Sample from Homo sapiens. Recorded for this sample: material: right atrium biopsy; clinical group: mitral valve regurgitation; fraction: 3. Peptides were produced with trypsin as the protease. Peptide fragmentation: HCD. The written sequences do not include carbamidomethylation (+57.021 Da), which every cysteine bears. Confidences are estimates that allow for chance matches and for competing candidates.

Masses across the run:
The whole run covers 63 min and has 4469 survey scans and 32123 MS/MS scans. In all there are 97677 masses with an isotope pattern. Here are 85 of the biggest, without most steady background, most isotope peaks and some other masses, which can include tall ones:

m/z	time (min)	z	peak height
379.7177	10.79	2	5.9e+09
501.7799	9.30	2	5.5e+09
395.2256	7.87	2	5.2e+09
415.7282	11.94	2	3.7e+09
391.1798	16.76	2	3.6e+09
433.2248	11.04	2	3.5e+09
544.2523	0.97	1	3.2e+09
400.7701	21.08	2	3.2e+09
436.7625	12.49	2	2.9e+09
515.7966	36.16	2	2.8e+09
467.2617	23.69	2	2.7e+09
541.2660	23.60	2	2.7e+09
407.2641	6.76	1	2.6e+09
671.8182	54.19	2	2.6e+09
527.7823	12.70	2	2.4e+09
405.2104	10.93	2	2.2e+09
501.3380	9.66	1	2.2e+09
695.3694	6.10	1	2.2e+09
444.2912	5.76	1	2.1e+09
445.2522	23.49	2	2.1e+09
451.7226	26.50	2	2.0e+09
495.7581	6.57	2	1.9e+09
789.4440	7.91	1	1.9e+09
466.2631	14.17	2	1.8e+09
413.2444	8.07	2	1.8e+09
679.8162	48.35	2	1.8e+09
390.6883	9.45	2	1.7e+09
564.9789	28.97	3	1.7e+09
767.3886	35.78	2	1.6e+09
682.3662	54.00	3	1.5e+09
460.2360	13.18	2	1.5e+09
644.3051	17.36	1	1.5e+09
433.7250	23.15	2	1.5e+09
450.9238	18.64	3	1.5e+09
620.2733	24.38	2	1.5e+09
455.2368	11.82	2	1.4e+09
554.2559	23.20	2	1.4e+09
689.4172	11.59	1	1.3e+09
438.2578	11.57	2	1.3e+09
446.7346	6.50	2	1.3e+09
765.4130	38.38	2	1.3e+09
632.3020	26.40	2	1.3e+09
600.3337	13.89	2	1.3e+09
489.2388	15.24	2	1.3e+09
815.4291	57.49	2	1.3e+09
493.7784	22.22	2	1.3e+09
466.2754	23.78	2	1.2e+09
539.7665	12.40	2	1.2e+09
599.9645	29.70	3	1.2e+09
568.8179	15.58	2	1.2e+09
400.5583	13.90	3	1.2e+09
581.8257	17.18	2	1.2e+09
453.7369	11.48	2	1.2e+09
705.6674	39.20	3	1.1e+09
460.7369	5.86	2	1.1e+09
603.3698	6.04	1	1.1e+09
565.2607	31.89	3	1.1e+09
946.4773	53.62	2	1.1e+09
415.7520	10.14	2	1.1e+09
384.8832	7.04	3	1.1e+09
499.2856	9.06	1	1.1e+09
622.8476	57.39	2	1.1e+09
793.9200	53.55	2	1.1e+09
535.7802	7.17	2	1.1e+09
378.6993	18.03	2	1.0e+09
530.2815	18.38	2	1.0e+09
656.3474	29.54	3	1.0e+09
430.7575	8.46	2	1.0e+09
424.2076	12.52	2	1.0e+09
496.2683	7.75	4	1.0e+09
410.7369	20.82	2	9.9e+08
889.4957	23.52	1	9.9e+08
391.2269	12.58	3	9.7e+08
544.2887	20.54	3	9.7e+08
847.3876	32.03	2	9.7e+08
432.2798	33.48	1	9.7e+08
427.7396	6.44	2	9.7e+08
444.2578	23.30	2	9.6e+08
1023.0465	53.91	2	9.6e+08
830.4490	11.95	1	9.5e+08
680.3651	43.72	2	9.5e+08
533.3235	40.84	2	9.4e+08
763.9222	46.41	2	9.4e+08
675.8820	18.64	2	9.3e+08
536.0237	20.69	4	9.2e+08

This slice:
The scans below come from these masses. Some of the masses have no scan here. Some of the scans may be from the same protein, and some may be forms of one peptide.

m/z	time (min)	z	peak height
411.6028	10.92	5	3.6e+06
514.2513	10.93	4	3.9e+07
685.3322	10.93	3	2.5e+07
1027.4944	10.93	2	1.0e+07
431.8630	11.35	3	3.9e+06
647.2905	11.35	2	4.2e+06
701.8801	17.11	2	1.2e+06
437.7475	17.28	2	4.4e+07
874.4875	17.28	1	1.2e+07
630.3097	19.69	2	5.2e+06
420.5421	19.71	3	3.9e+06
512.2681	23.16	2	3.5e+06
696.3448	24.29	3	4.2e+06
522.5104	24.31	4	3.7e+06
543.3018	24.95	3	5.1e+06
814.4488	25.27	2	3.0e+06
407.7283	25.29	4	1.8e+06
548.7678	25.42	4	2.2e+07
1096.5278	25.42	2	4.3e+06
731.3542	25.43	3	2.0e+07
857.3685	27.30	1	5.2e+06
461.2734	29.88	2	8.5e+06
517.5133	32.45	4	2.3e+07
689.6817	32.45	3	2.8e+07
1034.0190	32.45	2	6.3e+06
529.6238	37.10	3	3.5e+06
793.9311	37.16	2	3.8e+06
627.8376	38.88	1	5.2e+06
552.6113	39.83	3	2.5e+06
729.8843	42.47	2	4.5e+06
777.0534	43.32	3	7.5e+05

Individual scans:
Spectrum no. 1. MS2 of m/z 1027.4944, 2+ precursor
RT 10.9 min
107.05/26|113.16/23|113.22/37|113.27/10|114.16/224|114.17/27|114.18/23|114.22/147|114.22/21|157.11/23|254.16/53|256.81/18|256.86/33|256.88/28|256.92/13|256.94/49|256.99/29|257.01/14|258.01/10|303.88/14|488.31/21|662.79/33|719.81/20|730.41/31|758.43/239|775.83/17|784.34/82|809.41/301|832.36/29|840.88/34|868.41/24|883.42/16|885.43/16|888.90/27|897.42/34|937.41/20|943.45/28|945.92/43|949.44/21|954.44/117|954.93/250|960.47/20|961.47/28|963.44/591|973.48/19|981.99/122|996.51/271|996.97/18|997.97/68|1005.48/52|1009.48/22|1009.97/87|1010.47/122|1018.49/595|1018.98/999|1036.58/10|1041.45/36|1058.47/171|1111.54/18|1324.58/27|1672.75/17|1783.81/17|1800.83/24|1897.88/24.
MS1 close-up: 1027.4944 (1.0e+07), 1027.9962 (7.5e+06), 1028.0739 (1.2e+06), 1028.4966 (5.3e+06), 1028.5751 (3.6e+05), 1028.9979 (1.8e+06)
Ion assignments: 730.41 [y6], 996.51 [y8], 1111.54 [y9], 1672.75 [y14], 1800.83 [y15], 1897.88 [y16], 949.44 [y16++], 254.16 [b2], 943.45 [b8], 1058.47 [b9], 1324.58 [b11], 662.79 [b11++], 719.81 [b12++], 784.34 [b13++], 840.88 [b14++], 897.42 [b15++], 954.44 [b16++], 1783.81 [y15-NH3], 1041.45 [b9-NH3], 775.83 [b13-NH3++], 832.36 [b14-NH3++], 888.90 [b15-NH3++], 945.92 [b16-NH3++], 1018.49 [precursor-H2O++], 1018.98 [precursor-NH3++], 954.93 [b16++ isotope]
Proposed peptides:
  RPQGSTCRDHENELLNK	99%
Source protein: Complement C2 (C2, P06681)

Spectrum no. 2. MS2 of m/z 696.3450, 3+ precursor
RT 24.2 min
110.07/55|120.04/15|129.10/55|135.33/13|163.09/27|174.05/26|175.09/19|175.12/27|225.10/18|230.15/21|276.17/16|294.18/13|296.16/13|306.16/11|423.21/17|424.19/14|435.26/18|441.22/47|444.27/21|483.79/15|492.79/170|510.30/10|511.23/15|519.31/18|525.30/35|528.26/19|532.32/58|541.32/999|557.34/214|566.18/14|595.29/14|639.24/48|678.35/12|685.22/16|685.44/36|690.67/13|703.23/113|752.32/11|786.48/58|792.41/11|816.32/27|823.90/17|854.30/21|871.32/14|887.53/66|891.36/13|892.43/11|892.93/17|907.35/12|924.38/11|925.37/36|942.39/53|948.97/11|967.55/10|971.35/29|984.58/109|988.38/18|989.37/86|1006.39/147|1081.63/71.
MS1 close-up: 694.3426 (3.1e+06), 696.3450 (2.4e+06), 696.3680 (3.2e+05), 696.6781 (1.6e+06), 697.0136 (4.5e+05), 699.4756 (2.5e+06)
Ion assignments: 175.12 [y1], 557.34 [y5], 685.44 [y6], 786.48 [y7], 887.53 [y8], 444.27 [y8++], 984.58 [y9], 492.79 [y9++], 1081.63 [y10], 541.32 [y10++], 823.90 [y15++], 892.43 [y16++], 595.29 [y16+++], 948.97 [y17++], 441.22 [b3], 528.26 [b4], 891.36 [b7], 1006.39 [b8], 435.26 [y8-H2O++], 967.55 [y9-NH3], 483.79 [y9-H2O++], 532.32 [y10-H2O++], 423.21 [b3-H2O], 942.39 [b8-CH4SO], 988.38 [b8-H2O], 163.09 [a1], 276.17 [a2], 690.67 [precursor-NH3+++], 225.10 [int. HS], 230.15 [int. TK], 296.16 [int. PPT], 525.30 [int. PPTTK], 110.07 [immonium H], 892.93 [y16++ isotope]
Proposed peptides:
  W[Trp->Kynurenin]LHSM[Oxidation]TDDPPTTKPLTAR	90%
Source protein: NADH dehydrogenase [ubiquinone] 1 alpha subcomplex subunit 12 (NDUFA12, Q9UI09)

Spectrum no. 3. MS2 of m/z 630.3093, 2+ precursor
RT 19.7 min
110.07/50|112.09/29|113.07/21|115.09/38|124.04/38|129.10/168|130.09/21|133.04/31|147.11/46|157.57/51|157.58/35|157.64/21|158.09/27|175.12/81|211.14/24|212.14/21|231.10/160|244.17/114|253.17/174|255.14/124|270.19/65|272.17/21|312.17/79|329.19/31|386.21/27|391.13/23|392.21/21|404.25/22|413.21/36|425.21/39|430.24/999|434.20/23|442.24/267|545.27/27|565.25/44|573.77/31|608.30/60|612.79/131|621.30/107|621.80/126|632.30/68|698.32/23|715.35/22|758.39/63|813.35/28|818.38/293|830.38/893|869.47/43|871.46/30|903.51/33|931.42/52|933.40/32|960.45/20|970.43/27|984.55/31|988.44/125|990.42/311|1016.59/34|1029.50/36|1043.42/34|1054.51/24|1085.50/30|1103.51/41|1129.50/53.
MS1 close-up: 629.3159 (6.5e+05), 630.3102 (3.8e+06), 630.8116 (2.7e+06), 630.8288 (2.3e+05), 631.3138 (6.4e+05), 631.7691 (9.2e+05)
Ion assignments: 175.12 [y1], 272.17 [y2], 329.19 [y3], 430.24 [y4], 545.27 [y5], 632.30 [y6], 818.38 [y7], 933.40 [y8], 990.42 [y9], 573.77 [y10++], 270.19 [b2], 442.24 [b4], 715.35 [b6], 830.38 [b7], 931.42 [b8], 988.44 [b9], 1085.50 [b10], 158.09 [y1-NH3], 255.14 [y2-NH3], 312.17 [y3-NH3], 413.21 [y4-NH3], 1129.50 [y10-NH3], 565.25 [y10-NH3++], 253.17 [b2-NH3], 425.21 [b4-NH3], 698.32 [b6-NH3], 813.35 [b7-NH3], 970.43 [b9-H2O], 960.45 [a9], 621.30 [precursor-H2O++], 621.80 [precursor-NH3++], 112.09 [immonium R-NH3]
Proposed peptides:
  LRGDWSDTGPR	99%
Source protein: DDB1- and CUL4-associated factor 6 (DCAF6, Q58WW2)

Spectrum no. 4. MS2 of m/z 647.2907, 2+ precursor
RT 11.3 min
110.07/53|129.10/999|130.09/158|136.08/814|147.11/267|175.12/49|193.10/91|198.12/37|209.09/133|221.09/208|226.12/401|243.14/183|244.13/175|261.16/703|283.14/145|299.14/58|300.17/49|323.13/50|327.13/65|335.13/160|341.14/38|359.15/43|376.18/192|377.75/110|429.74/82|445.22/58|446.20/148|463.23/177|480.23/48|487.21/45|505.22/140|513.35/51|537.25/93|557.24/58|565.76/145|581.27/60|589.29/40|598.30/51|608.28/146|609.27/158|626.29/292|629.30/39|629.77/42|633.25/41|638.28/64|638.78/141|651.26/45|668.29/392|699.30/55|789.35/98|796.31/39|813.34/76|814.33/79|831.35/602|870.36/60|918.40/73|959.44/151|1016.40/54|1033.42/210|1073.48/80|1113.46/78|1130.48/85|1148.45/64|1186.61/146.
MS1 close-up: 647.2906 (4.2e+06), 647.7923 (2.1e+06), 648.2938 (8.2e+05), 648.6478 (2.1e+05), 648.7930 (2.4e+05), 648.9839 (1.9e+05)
Ion assignments: 147.11 [y1], 261.16 [y2], 376.18 [y3], 505.22 [y4], 668.29 [y5], 831.35 [y6], 959.44 [y7], 480.23 [y7++], 1073.48 [y8], 537.25 [y8++], 565.76 [y9++], 221.09 [b2], 335.13 [b3], 463.23 [b4], 626.29 [b5], 789.35 [b6], 918.40 [b7], 1033.42 [b8], 129.10 [y1-H2O], 130.09 [y1-NH3], 243.14 [y2-H2O], 244.13 [y2-NH3], 359.15 [y3-NH3], 487.21 [y4-H2O], 651.26 [y5-NH3], 813.34 [y6-H2O], 814.33 [y6-NH3], 557.24 [y9-NH3++], 445.22 [b4-H2O], 446.20 [b4-NH3], 608.28 [b5-H2O], 609.27 [b5-NH3], 1016.40 [b8-NH3], 193.10 [a2], 598.30 [a5], 638.28 [precursor-H2O++], 638.78 [precursor-NH3++], 299.14 [int. YY-CO], 300.17 [int. GNK], 327.13 [int. YY], 136.08 [immonium Y]
Proposed peptides:
  YGNKYYEDNK	99%
Source protein: NADH dehydrogenase [ubiquinone] 1 alpha subcomplex subunit 12 (NDUFA12, Q9UI09)

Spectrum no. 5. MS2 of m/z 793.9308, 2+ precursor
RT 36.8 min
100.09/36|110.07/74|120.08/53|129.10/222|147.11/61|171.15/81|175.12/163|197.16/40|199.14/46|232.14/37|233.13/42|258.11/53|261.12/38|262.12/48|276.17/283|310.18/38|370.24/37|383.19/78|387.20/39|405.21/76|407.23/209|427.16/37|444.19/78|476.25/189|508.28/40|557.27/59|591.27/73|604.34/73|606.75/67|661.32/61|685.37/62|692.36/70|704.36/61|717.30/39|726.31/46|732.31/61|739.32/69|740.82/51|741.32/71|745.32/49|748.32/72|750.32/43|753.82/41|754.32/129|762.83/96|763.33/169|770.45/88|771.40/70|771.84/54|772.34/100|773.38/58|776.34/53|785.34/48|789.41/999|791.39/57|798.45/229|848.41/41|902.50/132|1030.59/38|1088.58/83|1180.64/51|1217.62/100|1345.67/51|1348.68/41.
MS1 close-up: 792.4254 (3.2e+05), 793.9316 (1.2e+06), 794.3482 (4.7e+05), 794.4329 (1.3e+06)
Ion assignments: 147.11 [y1], 310.18 [y2], 407.23 [y3], 508.28 [y4], 692.36 [y6], 789.41 [y7], 902.50 [y8], 1088.58 [y9], 1217.62 [y10], 1345.67 [y11], 370.24 [b3], 685.37 [b5], 798.45 [b6], 1180.64 [b10], 129.10 [y1-H2O], 771.40 [y7-H2O], 770.45 [a6], 383.19 [int. PPST], 444.19 [int. QEW], 557.27 [int. IQEW]
Proposed peptides:
  KIQEWIPPSTPYK	99%
Source protein: NADH dehydrogenase [ubiquinone] 1 alpha subcomplex subunit 12 (NDUFA12, Q9UI09)

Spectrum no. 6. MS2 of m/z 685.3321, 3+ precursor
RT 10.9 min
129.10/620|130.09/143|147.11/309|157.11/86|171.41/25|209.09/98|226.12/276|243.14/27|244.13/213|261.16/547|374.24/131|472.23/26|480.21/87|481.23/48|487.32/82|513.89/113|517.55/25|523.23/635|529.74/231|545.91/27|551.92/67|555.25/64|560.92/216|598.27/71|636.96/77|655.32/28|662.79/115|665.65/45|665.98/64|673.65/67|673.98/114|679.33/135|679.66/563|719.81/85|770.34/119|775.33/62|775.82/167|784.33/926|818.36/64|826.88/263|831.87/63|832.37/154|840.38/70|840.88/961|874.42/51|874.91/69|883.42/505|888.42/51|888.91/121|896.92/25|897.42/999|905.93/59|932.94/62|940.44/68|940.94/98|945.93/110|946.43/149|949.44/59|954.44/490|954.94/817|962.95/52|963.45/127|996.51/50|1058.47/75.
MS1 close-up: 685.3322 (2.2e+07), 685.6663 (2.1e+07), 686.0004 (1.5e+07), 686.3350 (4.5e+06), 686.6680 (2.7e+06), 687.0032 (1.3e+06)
Same neutral mass as scan 1, at another charge and at about the same time. Shared peaks include scan 1's b11++, b12++, b13++, b14++, b15++, b16++, y8 and y16++.
Ion assignments: 147.11 [y1], 261.16 [y2], 374.24 [y3], 487.32 [y4], 996.51 [y8], 949.44 [y16++], 472.23 [b8++], 1058.47 [b9], 529.74 [b9++], 598.27 [b10++], 662.79 [b11++], 719.81 [b12++], 784.33 [b13++], 840.88 [b14++], 897.42 [b15++], 954.44 [b16++], 129.10 [y1-H2O], 130.09 [y1-NH3], 243.14 [y2-H2O], 244.13 [y2-NH3], 940.44 [y16-H2O++], 775.33 [b13-H2O++], 775.82 [b13-NH3++], 831.87 [b14-H2O++], 832.37 [b14-NH3++], 888.42 [b15-H2O++], 888.91 [b15-NH3++], 945.93 [b16-NH3++], 679.33 [precursor-H2O+++], 679.66 [precursor-NH3+++], 226.12 [int. PQ], 940.94 [y16-H2O++ isotope], 946.43 [b16-NH3++ isotope], 954.94 [b16++ isotope]
Proposed peptides:
  RPQGSTCRDHENELLNK	99%
Source protein: Complement C2 (C2, P06681)

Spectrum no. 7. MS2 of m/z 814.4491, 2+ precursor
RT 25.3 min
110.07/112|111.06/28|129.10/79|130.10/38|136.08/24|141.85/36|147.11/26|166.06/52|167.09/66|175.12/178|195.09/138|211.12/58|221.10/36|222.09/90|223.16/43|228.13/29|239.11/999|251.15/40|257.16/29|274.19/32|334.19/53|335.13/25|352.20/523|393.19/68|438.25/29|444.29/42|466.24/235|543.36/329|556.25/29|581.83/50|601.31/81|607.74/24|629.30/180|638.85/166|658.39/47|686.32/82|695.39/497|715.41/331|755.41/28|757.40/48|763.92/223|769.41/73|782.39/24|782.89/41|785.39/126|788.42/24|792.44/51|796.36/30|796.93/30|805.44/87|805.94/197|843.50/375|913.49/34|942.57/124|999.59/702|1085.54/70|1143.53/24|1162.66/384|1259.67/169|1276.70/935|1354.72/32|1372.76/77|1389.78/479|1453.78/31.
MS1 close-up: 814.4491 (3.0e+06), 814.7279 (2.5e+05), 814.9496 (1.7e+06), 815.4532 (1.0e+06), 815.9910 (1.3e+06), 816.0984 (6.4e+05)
Ion assignments: 175.12 [y1], 274.19 [y2], 444.29 [y4], 543.36 [y5], 658.39 [y6], 715.41 [y7], 843.50 [y8], 942.57 [y9], 999.59 [y10], 1162.66 [y11], 581.83 [y11++], 1276.70 [y12], 638.85 [y12++], 1389.78 [y13], 695.39 [y13++], 763.92 [y14++], 239.11 [b2], 352.20 [b3], 466.24 [b4], 629.30 [b5], 686.32 [b6], 785.39 [b7], 913.49 [b8], 1085.54 [b10], 1354.72 [b13], 1453.78 [b14], 257.16 [y2-NH3], 1259.67 [y12-NH3], 1372.76 [y13-NH3], 755.41 [y14-NH3++], 221.10 [b2-H2O], 334.19 [b3-H2O], 211.12 [a2], 438.25 [a4], 601.31 [a5], 757.40 [a7], 805.44 [precursor-H2O++], 805.94 [precursor-NH3++], 223.16 [int. HI-CO], 228.13 [int. IN], 251.15 [int. HI], 335.13 [int. NYG], 110.07 [immonium H], 136.08 [immonium Y]
Proposed peptides:
  THINYGVKGDVAVVR	99%
Source protein: Trifunctional enzyme subunit alpha, mitochondrial (HADHA, P40939)

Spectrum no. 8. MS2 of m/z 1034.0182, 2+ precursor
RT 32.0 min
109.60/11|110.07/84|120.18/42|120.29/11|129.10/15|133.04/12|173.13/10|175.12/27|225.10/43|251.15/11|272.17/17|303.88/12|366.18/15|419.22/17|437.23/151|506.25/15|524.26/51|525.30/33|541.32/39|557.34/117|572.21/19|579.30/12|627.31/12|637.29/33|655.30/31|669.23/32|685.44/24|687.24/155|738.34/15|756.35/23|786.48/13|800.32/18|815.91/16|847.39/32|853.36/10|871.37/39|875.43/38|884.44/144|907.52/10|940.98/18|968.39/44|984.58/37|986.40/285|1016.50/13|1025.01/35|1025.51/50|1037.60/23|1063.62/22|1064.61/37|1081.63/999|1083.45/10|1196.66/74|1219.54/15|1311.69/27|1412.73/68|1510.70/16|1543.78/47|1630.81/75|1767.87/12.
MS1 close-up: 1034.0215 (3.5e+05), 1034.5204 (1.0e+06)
Compared with scan 2, the neutral mass is about 19.99 Da lighter. The peaks in common include that scan's y1, y5, y6, y7, y9, y10 and y10++. Shifted by that mass: that scan's b7 to 871.37, b8 to 986.40.
Ion assignments: 175.12 [y1], 557.34 [y5], 685.44 [y6], 786.48 [y7], 984.58 [y9], 1081.63 [y10], 541.32 [y10++], 1196.66 [y11], 1311.69 [y12], 1412.73 [y13], 1543.78 [y14], 1630.81 [y15], 815.91 [y15++], 1767.87 [y16], 884.44 [y16++], 940.98 [y17++], 437.23 [b3], 524.26 [b4], 655.30 [b5], 756.35 [b6], 871.37 [b7], 986.40 [b8], 1083.45 [b9], 1510.70 [b13], 1063.62 [y10-H2O], 1064.61 [y10-NH3], 875.43 [y16-H2O++], 419.22 [b3-H2O], 506.25 [b4-H2O], 637.29 [b5-H2O], 738.34 [b6-H2O], 853.36 [b7-H2O], 968.39 [b8-H2O], 272.17 [a2], 627.31 [a5], 1025.01 [precursor-H2O++], 1025.51 [precursor-NH3++], 225.10 [int. HS], 251.15 [int. LH], 525.30 [int. PPTTK], 110.07 [immonium H]
Proposed peptides:
  WLHSMTDDPPTTKPLTAR	99%
Source protein: NADH dehydrogenase [ubiquinone] 1 alpha subcomplex subunit 12 (NDUFA12, Q9UI09)

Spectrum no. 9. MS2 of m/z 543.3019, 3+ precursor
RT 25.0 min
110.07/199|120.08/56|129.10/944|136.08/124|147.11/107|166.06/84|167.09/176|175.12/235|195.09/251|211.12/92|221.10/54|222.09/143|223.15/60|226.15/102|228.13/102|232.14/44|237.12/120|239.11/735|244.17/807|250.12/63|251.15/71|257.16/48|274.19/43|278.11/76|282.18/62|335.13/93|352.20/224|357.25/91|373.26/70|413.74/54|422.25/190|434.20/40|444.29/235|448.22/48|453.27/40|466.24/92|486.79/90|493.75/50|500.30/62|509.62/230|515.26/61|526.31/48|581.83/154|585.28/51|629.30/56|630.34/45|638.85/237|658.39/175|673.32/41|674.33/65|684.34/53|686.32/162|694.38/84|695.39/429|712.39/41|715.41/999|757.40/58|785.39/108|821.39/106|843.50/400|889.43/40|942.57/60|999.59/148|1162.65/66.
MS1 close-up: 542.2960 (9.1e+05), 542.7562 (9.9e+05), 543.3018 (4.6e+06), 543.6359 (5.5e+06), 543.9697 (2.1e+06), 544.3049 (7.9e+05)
The same neutral mass as scan 7, at another charge and at about the same time. Recurring here: that scan's y7, y8, y9, y10, y11, y11++, y12++ and y13++.
Ion assignments: 175.12 [y1], 274.19 [y2], 373.26 [y3], 444.29 [y4], 658.39 [y6], 715.41 [y7], 843.50 [y8], 422.25 [y8++], 942.57 [y9], 999.59 [y10], 500.30 [y10++], 1162.65 [y11], 581.83 [y11++], 638.85 [y12++], 695.39 [y13++], 509.62 [y14+++], 239.11 [b2], 352.20 [b3], 466.24 [b4], 629.30 [b5], 686.32 [b6], 785.39 [b7], 257.16 [y2-NH3], 413.74 [y8-NH3++], 630.34 [y12-NH3++], 221.10 [b2-H2O], 211.12 [a2], 757.40 [a7], 223.15 [int. HI-CO], 228.13 [int. IN], 250.12 [int. NY-CO], 251.15 [int. HI], 278.11 [int. NY], 335.13 [int. NYG], 434.20 [int. NYGV], 448.22 [int. INYG], 110.07 [immonium H], 136.08 [immonium Y]
Proposed peptides:
  THINYGVKGDVAVVR	99%
Source protein: Trifunctional enzyme subunit alpha, mitochondrial (HADHA, P40939)

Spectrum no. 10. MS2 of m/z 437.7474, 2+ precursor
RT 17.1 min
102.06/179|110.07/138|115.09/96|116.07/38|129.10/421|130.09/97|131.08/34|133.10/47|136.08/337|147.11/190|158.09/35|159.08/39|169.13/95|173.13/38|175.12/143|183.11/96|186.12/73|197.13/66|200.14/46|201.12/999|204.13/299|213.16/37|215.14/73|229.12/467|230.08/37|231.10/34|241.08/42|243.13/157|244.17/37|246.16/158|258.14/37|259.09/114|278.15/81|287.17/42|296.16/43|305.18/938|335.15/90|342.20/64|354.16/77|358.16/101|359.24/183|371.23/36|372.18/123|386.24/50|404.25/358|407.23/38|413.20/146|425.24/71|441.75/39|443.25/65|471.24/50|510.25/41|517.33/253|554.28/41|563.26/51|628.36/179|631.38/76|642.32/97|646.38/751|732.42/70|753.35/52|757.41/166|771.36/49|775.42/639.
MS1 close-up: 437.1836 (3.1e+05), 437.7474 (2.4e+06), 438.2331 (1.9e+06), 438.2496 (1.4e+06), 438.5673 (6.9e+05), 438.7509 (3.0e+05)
Ion assignments: 147.11 [y1], 204.13 [y2], 305.18 [y3], 404.25 [y4], 517.33 [y5], 646.38 [y6], 775.42 [y7], 229.12 [b2], 358.16 [b3], 471.24 [b4], 129.10 [y1-H2O], 130.09 [y1-NH3], 186.12 [y2-H2O], 287.17 [y3-H2O], 386.24 [y4-H2O], 628.36 [y6-H2O], 757.41 [y7-H2O], 201.12 [a2], 443.25 [a4], 131.08 [int. TG-CO], 159.08 [int. TG], 213.16 [int. LV], 215.14 [int. EL-CO], 231.10 [int. EE-CO], 241.08 [int. EE-H2O], 243.13 [int. EL], 258.14 [int. VTG], 259.09 [int. EE], 342.20 [int. ELV], 354.16 [int. EEL-H2O], 371.23 [int. LVTG], 372.18 [int. EEL], 102.06 [immonium E]
Proposed peptides:
  VEELVTGK	99%
Source protein: Ankyrin repeat domain-containing protein 1 (ANKRD1, Q15327)

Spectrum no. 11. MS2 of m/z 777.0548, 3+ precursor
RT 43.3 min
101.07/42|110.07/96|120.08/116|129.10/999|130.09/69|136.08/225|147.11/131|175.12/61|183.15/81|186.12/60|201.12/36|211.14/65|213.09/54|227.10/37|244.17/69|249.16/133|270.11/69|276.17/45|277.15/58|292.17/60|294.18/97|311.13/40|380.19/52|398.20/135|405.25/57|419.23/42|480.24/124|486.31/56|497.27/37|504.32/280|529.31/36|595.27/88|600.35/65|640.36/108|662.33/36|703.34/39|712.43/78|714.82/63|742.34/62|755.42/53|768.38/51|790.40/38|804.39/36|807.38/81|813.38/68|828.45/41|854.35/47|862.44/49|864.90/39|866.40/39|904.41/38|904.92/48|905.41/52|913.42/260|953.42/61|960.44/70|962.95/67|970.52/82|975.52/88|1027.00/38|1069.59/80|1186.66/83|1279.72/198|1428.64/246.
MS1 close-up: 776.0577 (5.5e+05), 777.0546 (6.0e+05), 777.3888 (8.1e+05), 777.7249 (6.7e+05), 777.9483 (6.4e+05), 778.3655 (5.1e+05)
Ion assignments: 147.11 [y1], 294.18 [y2], 480.24 [y4], 595.27 [y5], 742.34 [y6], 813.38 [y7], 960.44 [y8], 1428.64 [y12], 714.82 [y12++], 807.38 [y14++], 864.90 [y15++], 913.42 [y16++], 962.95 [y17++], 1027.00 [y18++], 277.15 [b2], 405.25 [b3], 504.32 [b4], 129.10 [y1-H2O], 130.09 [y1-NH3], 276.17 [y2-H2O], 904.41 [y16-H2O++], 904.92 [y16-NH3++], 486.31 [b4-H2O], 249.16 [a2], 186.12 [int. GK], 213.09 [int. PD], 227.10 [int. PE], 270.11 [int. PDG], 292.17 [int. YK], 398.20 [int. PDGK], 101.07 [immonium Q], 120.08 [immonium F], 136.08 [immonium Y]
Proposed peptides:
  LYKVPDGKPENQFAFN[Deamidated]GEFK	99%
Source protein: Inorganic pyrophosphatase 2, mitochondrial (PPA2, Q9H2U2)

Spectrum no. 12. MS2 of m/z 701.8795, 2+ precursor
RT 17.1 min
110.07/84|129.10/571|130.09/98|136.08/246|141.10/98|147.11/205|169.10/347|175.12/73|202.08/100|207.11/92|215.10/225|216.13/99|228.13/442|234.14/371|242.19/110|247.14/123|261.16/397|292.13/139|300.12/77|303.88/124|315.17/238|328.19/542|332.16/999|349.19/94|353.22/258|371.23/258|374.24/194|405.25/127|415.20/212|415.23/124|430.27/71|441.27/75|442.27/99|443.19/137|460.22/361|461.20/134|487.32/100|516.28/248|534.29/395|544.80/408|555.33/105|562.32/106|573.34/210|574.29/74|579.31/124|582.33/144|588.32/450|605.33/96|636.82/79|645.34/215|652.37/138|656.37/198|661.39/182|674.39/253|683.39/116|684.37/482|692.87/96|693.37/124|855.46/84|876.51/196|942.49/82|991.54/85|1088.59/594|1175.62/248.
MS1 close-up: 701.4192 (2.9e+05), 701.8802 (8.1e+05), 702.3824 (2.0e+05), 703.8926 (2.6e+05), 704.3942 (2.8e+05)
Ion assignments: 147.11 [y1], 234.14 [y2], 562.32 [y5], 661.39 [y6], 876.51 [y8], 991.54 [y9], 1088.59 [y10], 544.80 [y10++], 1175.62 [y11], 588.32 [y11++], 645.34 [y12++], 228.13 [b2], 315.17 [b3], 129.10 [y1-H2O], 130.09 [y1-NH3], 216.13 [y2-H2O], 430.27 [y4-H2O], 579.31 [y11-H2O++], 636.82 [y12-NH3++], 692.87 [precursor-H2O++], 693.37 [precursor-NH3++], 300.12 [int. SPN[Deamidated]]
Proposed peptides:
  INSPN[Deamidated]SKVNTLSK	99%
Source protein: Trifunctional enzyme subunit alpha, mitochondrial (HADHA, P40939)

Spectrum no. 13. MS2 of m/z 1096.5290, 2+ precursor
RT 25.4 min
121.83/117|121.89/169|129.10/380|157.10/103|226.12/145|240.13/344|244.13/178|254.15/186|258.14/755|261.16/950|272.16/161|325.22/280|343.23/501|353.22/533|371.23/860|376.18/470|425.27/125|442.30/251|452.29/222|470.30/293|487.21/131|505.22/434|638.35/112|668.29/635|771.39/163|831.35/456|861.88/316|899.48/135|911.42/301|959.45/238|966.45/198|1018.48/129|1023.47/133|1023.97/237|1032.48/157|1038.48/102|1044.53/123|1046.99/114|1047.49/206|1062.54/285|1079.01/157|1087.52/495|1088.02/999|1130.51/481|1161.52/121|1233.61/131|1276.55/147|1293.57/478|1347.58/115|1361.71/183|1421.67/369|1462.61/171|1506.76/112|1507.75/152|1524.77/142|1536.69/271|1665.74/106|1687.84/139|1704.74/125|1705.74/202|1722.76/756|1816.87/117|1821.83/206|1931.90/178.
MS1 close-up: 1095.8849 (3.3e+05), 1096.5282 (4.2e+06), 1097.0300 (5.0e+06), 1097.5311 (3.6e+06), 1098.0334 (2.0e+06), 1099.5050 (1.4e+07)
Against scan 4, the neutral mass is about 898.48 Da heavier. The peaks in common include that scan's y2, y3, y4, y5, y6 and y7. Moved by the same mass: that scan's b3 to 1233.61 (b12 here), b4 to 1361.71 (b13 here), b5 to 1524.77 (b14 here), b6 to 1687.84 (b15 here), b7 to 1816.87 (b16 here).
Ion assignments: 261.16 [y2], 376.18 [y3], 505.22 [y4], 668.29 [y5], 831.35 [y6], 959.45 [y7], 1130.51 [y9], 1293.57 [y10], 1421.67 [y11], 1536.69 [y12], 1665.74 [y13], 1722.76 [y14], 861.88 [y14++], 1821.83 [y15], 911.42 [y15++], 1018.48 [y17++], 1046.99 [y18++], 157.10 [b2], 258.14 [b3], 371.23 [b4], 470.30 [b5], 771.39 [b8], 899.48 [b9], 1062.54 [b10], 1233.61 [b12], 1361.71 [b13], 1524.77 [b14], 1687.84 [b15], 1816.87 [b16], 1931.90 [b17], 966.45 [b17++], 1023.47 [b18++], 244.13 [y2-NH3], 487.21 [y4-H2O], 1276.55 [y10-NH3], 1704.74 [y14-H2O], 1705.74 [y14-NH3], 1038.48 [y18-NH3++], 240.13 [b3-H2O], 353.22 [b4-H2O], 452.29 [b5-H2O], 638.35 [b7-H2O], 1044.53 [b10-H2O], 1506.76 [b14-H2O], 129.10 [a2], 343.23 [a4], 442.30 [a5], 1087.52 [precursor-H2O++], 1088.02 [precursor-NH3++], 254.15 [int. GTL-H2O], 272.16 [int. GTL], 1023.97 [b18++ isotope], 1047.49 [y18++ isotope], 1507.75 [b14-H2O isotope]
Proposed peptides:
  VGTLVGEDKYGNKYYEDNK	99%
Source protein: NADH dehydrogenase [ubiquinone] 1 alpha subcomplex subunit 12 (NDUFA12, Q9UI09)

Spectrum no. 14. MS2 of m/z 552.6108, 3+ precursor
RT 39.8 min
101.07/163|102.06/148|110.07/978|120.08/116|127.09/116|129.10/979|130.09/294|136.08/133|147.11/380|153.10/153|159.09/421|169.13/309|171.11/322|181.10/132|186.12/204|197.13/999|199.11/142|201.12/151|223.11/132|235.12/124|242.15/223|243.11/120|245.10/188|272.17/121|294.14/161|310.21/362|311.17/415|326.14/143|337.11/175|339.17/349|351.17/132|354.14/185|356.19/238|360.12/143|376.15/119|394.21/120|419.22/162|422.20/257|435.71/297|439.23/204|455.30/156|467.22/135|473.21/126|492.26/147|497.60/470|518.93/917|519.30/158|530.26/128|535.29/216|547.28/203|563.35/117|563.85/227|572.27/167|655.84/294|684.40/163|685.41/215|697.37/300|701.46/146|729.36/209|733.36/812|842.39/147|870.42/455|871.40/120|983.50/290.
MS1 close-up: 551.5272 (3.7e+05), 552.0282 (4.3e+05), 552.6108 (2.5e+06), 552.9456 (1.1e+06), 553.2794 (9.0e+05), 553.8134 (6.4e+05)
Ion assignments: 147.11 [y1], 419.22 [y4], 547.28 [y5], 733.36 [y6], 870.42 [y7], 435.71 [y7++], 983.50 [y8], 492.26 [y8++], 655.84 [y11++], 729.36 [y12++], 518.93 [y13+++], 199.11 [b2], 129.10 [y1-H2O], 130.09 [y1-NH3], 530.26 [y5-NH3], 697.37 [y12-CH4SO++], 181.10 [b2-H2O], 171.11 [a2], 360.12 [int. PM[Oxidation]D], 376.15 [int. M[Oxidation]DL], 473.21 [int. PM[Oxidation]DL], 572.27 [int. PM[Oxidation]DLV], 101.07 [immonium Q], 110.07 [immonium H], 159.09 [immonium W]
Proposed peptides:
  TPM[Oxidation]DLVLHWQNGTK	99%
Source protein: Ankyrin repeat domain-containing protein 1 (ANKRD1, Q15327)

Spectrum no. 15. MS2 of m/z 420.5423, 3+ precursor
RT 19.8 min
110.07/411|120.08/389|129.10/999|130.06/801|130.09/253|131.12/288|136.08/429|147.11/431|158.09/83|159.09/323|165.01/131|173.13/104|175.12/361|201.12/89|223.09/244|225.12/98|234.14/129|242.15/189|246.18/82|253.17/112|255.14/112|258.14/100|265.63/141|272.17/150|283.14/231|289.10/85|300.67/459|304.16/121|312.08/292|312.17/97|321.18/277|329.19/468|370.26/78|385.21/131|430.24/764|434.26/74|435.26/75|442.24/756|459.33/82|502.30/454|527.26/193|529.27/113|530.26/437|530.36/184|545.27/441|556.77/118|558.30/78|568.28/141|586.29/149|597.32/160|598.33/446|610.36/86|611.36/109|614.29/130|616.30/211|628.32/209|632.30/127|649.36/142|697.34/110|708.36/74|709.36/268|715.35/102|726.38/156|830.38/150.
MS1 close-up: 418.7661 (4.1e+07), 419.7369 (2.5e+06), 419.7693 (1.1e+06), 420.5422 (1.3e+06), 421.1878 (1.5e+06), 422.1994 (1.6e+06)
Same neutral mass as scan 3, in a different charge state and at about the same time. The peaks in common include scan 3's b6, b7, y1, y2, y3, y4, y5 and y6.
Ion assignments: 175.12 [y1], 272.17 [y2], 329.19 [y3], 430.24 [y4], 545.27 [y5], 632.30 [y6], 442.24 [b4], 628.32 [b5], 715.35 [b6], 830.38 [b7], 158.09 [y1-NH3], 255.14 [y2-NH3], 312.17 [y3-NH3], 527.26 [y5-H2O], 614.29 [y6-H2O], 253.17 [b2-NH3], 697.34 [b6-H2O], 159.09 [immonium W]
Proposed peptides:
  LRGDWSDTGPR	99%
Source protein: DDB1- and CUL4-associated factor 6 (DCAF6, Q58WW2)
Probable co-eluting peptide: ERSGVSLAALKK [z=3] - 147.11 [y1], 459.33 [y4], 529.27 [b5], 530.36 [y5], 616.30 [b6]

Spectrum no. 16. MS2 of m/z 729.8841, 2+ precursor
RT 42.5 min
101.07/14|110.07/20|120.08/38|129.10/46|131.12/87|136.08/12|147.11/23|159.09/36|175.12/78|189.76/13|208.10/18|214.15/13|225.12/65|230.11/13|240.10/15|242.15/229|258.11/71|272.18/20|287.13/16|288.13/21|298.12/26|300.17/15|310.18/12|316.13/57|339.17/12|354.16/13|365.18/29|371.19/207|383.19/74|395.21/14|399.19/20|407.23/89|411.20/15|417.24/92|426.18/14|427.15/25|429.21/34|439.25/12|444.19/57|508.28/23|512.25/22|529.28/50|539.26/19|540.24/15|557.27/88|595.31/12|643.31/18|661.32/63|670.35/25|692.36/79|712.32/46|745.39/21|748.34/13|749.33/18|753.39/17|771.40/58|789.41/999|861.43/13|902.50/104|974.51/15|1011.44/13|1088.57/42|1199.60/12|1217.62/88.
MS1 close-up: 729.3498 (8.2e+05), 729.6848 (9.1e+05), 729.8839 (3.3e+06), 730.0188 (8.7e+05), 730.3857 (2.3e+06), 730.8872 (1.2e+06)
Relative to scan 5, this peptide measures about 128.09 Da lighter. Shared peaks include scan 5's y2, y3, y4, y6, y7, y8, y9 and y10. Shifted by that mass: that scan's b3 to 242.15 (b2 here), b5 to 557.27 (b4 here), b6 to 670.35 (b5 here).
Ion assignments: 147.11 [y1], 310.18 [y2], 407.23 [y3], 508.28 [y4], 595.31 [y5], 692.36 [y6], 789.41 [y7], 395.21 [y7++], 902.50 [y8], 1088.57 [y9], 1217.62 [y10], 242.15 [b2], 371.19 [b3], 557.27 [b4], 670.35 [b5], 129.10 [y1-H2O], 771.40 [y7-H2O], 1199.60 [y10-H2O], 225.12 [b2-NH3], 354.16 [b3-NH3], 539.26 [b4-H2O], 214.15 [a2], 529.28 [a4], 230.11 [int. QE-CO], 240.10 [int. QE-H2O], 258.11 [int. QE], 272.18 [int. WI-CO], 288.13 [int. EW-CO], 298.12 [int. EW-H2O], 300.17 [int. WI], 316.13 [int. EW], 383.19 [int. PPST], 411.20 [int. EWI-H2O], 426.18 [int. QEW-H2O], 429.21 [int. EWI], 444.19 [int. QEW], 643.31 [int. PPSTPY], 101.07 [immonium Q], 136.08 [immonium Y], 159.09 [immonium W]
Proposed peptides:
  IQEWIPPSTPYK	99%
Source protein: NADH dehydrogenase [ubiquinone] 1 alpha subcomplex subunit 12 (NDUFA12, Q9UI09)

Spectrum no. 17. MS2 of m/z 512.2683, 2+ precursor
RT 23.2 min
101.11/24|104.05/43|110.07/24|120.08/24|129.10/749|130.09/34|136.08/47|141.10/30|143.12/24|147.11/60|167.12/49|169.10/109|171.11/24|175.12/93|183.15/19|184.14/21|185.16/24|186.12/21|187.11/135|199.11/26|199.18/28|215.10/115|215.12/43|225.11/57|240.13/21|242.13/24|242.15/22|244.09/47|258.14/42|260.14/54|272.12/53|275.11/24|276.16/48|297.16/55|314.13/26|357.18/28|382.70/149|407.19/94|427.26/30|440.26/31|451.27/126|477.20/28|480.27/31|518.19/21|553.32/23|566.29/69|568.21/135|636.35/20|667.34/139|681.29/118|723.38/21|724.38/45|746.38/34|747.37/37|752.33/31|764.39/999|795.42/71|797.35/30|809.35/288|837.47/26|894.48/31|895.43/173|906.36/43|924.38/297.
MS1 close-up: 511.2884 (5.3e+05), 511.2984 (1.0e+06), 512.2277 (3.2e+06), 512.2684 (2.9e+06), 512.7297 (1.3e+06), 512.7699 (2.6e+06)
Ion assignments: 175.12 [y1], 451.27 [y3], 566.29 [y4], 667.34 [y5], 764.39 [y6], 382.70 [y6++], 895.43 [y7], 260.14 [b2], 746.38 [y6-H2O], 747.37 [y6-NH3], 242.13 [b2-H2O], 101.11 [a1], 314.13 [int. PTD], 477.20 [int. PTDY], 104.05 [immonium M], 136.08 [immonium Y]
Proposed peptides:
  KMPTDYIR	99%
Source protein: GRAM domain-containing protein 4 (GRAMD4, Q6IC98)

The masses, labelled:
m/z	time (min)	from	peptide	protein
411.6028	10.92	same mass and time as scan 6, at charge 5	RPQGSTCRDHENELLNK	C2
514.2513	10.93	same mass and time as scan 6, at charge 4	RPQGSTCRDHENELLNK	C2
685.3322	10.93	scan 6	RPQGSTCRDHENELLNK	C2
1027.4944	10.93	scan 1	RPQGSTCRDHENELLNK	C2
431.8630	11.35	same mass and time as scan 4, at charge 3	YGNKYYEDNK	NDUFA12
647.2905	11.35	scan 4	YGNKYYEDNK	NDUFA12
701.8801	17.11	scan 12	INSPN[Deamidated]SKVNTLSK	HADHA
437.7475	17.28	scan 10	VEELVTGK	ANKRD1
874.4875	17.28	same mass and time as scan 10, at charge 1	VEELVTGK	ANKRD1
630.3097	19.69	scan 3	LRGDWSDTGPR	DCAF6
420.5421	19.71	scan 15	LRGDWSDTGPR	DCAF6
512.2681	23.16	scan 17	KMPTDYIR	GRAMD4
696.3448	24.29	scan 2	W[Trp->Kynurenin]LHSM[Oxidation]TDDPPTTKPLTAR	NDUFA12
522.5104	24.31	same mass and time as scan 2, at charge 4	W[Trp->Kynurenin]LHSM[Oxidation]TDDPPTTKPLTAR	NDUFA12
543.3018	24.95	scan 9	THINYGVKGDVAVVR	HADHA
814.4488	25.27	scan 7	THINYGVKGDVAVVR	HADHA
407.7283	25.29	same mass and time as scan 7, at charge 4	THINYGVKGDVAVVR	HADHA
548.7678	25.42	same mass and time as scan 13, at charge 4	VGTLVGEDKYGNKYYEDNK	NDUFA12
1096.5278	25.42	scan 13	VGTLVGEDKYGNKYYEDNK	NDUFA12
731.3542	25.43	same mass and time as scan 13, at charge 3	VGTLVGEDKYGNKYYEDNK	NDUFA12
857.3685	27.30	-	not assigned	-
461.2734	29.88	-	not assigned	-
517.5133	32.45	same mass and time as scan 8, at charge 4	WLHSMTDDPPTTKPLTAR	NDUFA12
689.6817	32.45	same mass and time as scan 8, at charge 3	WLHSMTDDPPTTKPLTAR	NDUFA12
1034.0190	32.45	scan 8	WLHSMTDDPPTTKPLTAR	NDUFA12
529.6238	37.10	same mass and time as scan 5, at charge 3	KIQEWIPPSTPYK	NDUFA12
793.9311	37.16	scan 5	KIQEWIPPSTPYK	NDUFA12
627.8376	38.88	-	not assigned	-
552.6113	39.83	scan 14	TPM[Oxidation]DLVLHWQNGTK	ANKRD1
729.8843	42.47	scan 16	IQEWIPPSTPYK	NDUFA12
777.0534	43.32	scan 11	LYKVPDGKPENQFAFN[Deamidated]GEFK	PPA2

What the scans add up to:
- Scans 2, 4, 5, 8, 13 and 16: 5 peptides of NADH dehydrogenase [ubiquinone] 1 alpha subcomplex subunit 12 (NDUFA12, Q9UI09). These scans cover residues 35-53, 89-106 and 133-145 of its 145 residues.
- Scans 7, 9 and 12: 2 peptides of Trifunctional enzyme subunit alpha, mitochondrial (HADHA, P40939). These scans cover residues 39-66 of its 763 residues.
- Scans 10 and 14: 2 peptides of Ankyrin repeat domain-containing protein 1 (ANKRD1, Q15327). These scans cover residues 6-13 and 287-300 of its 319 residues.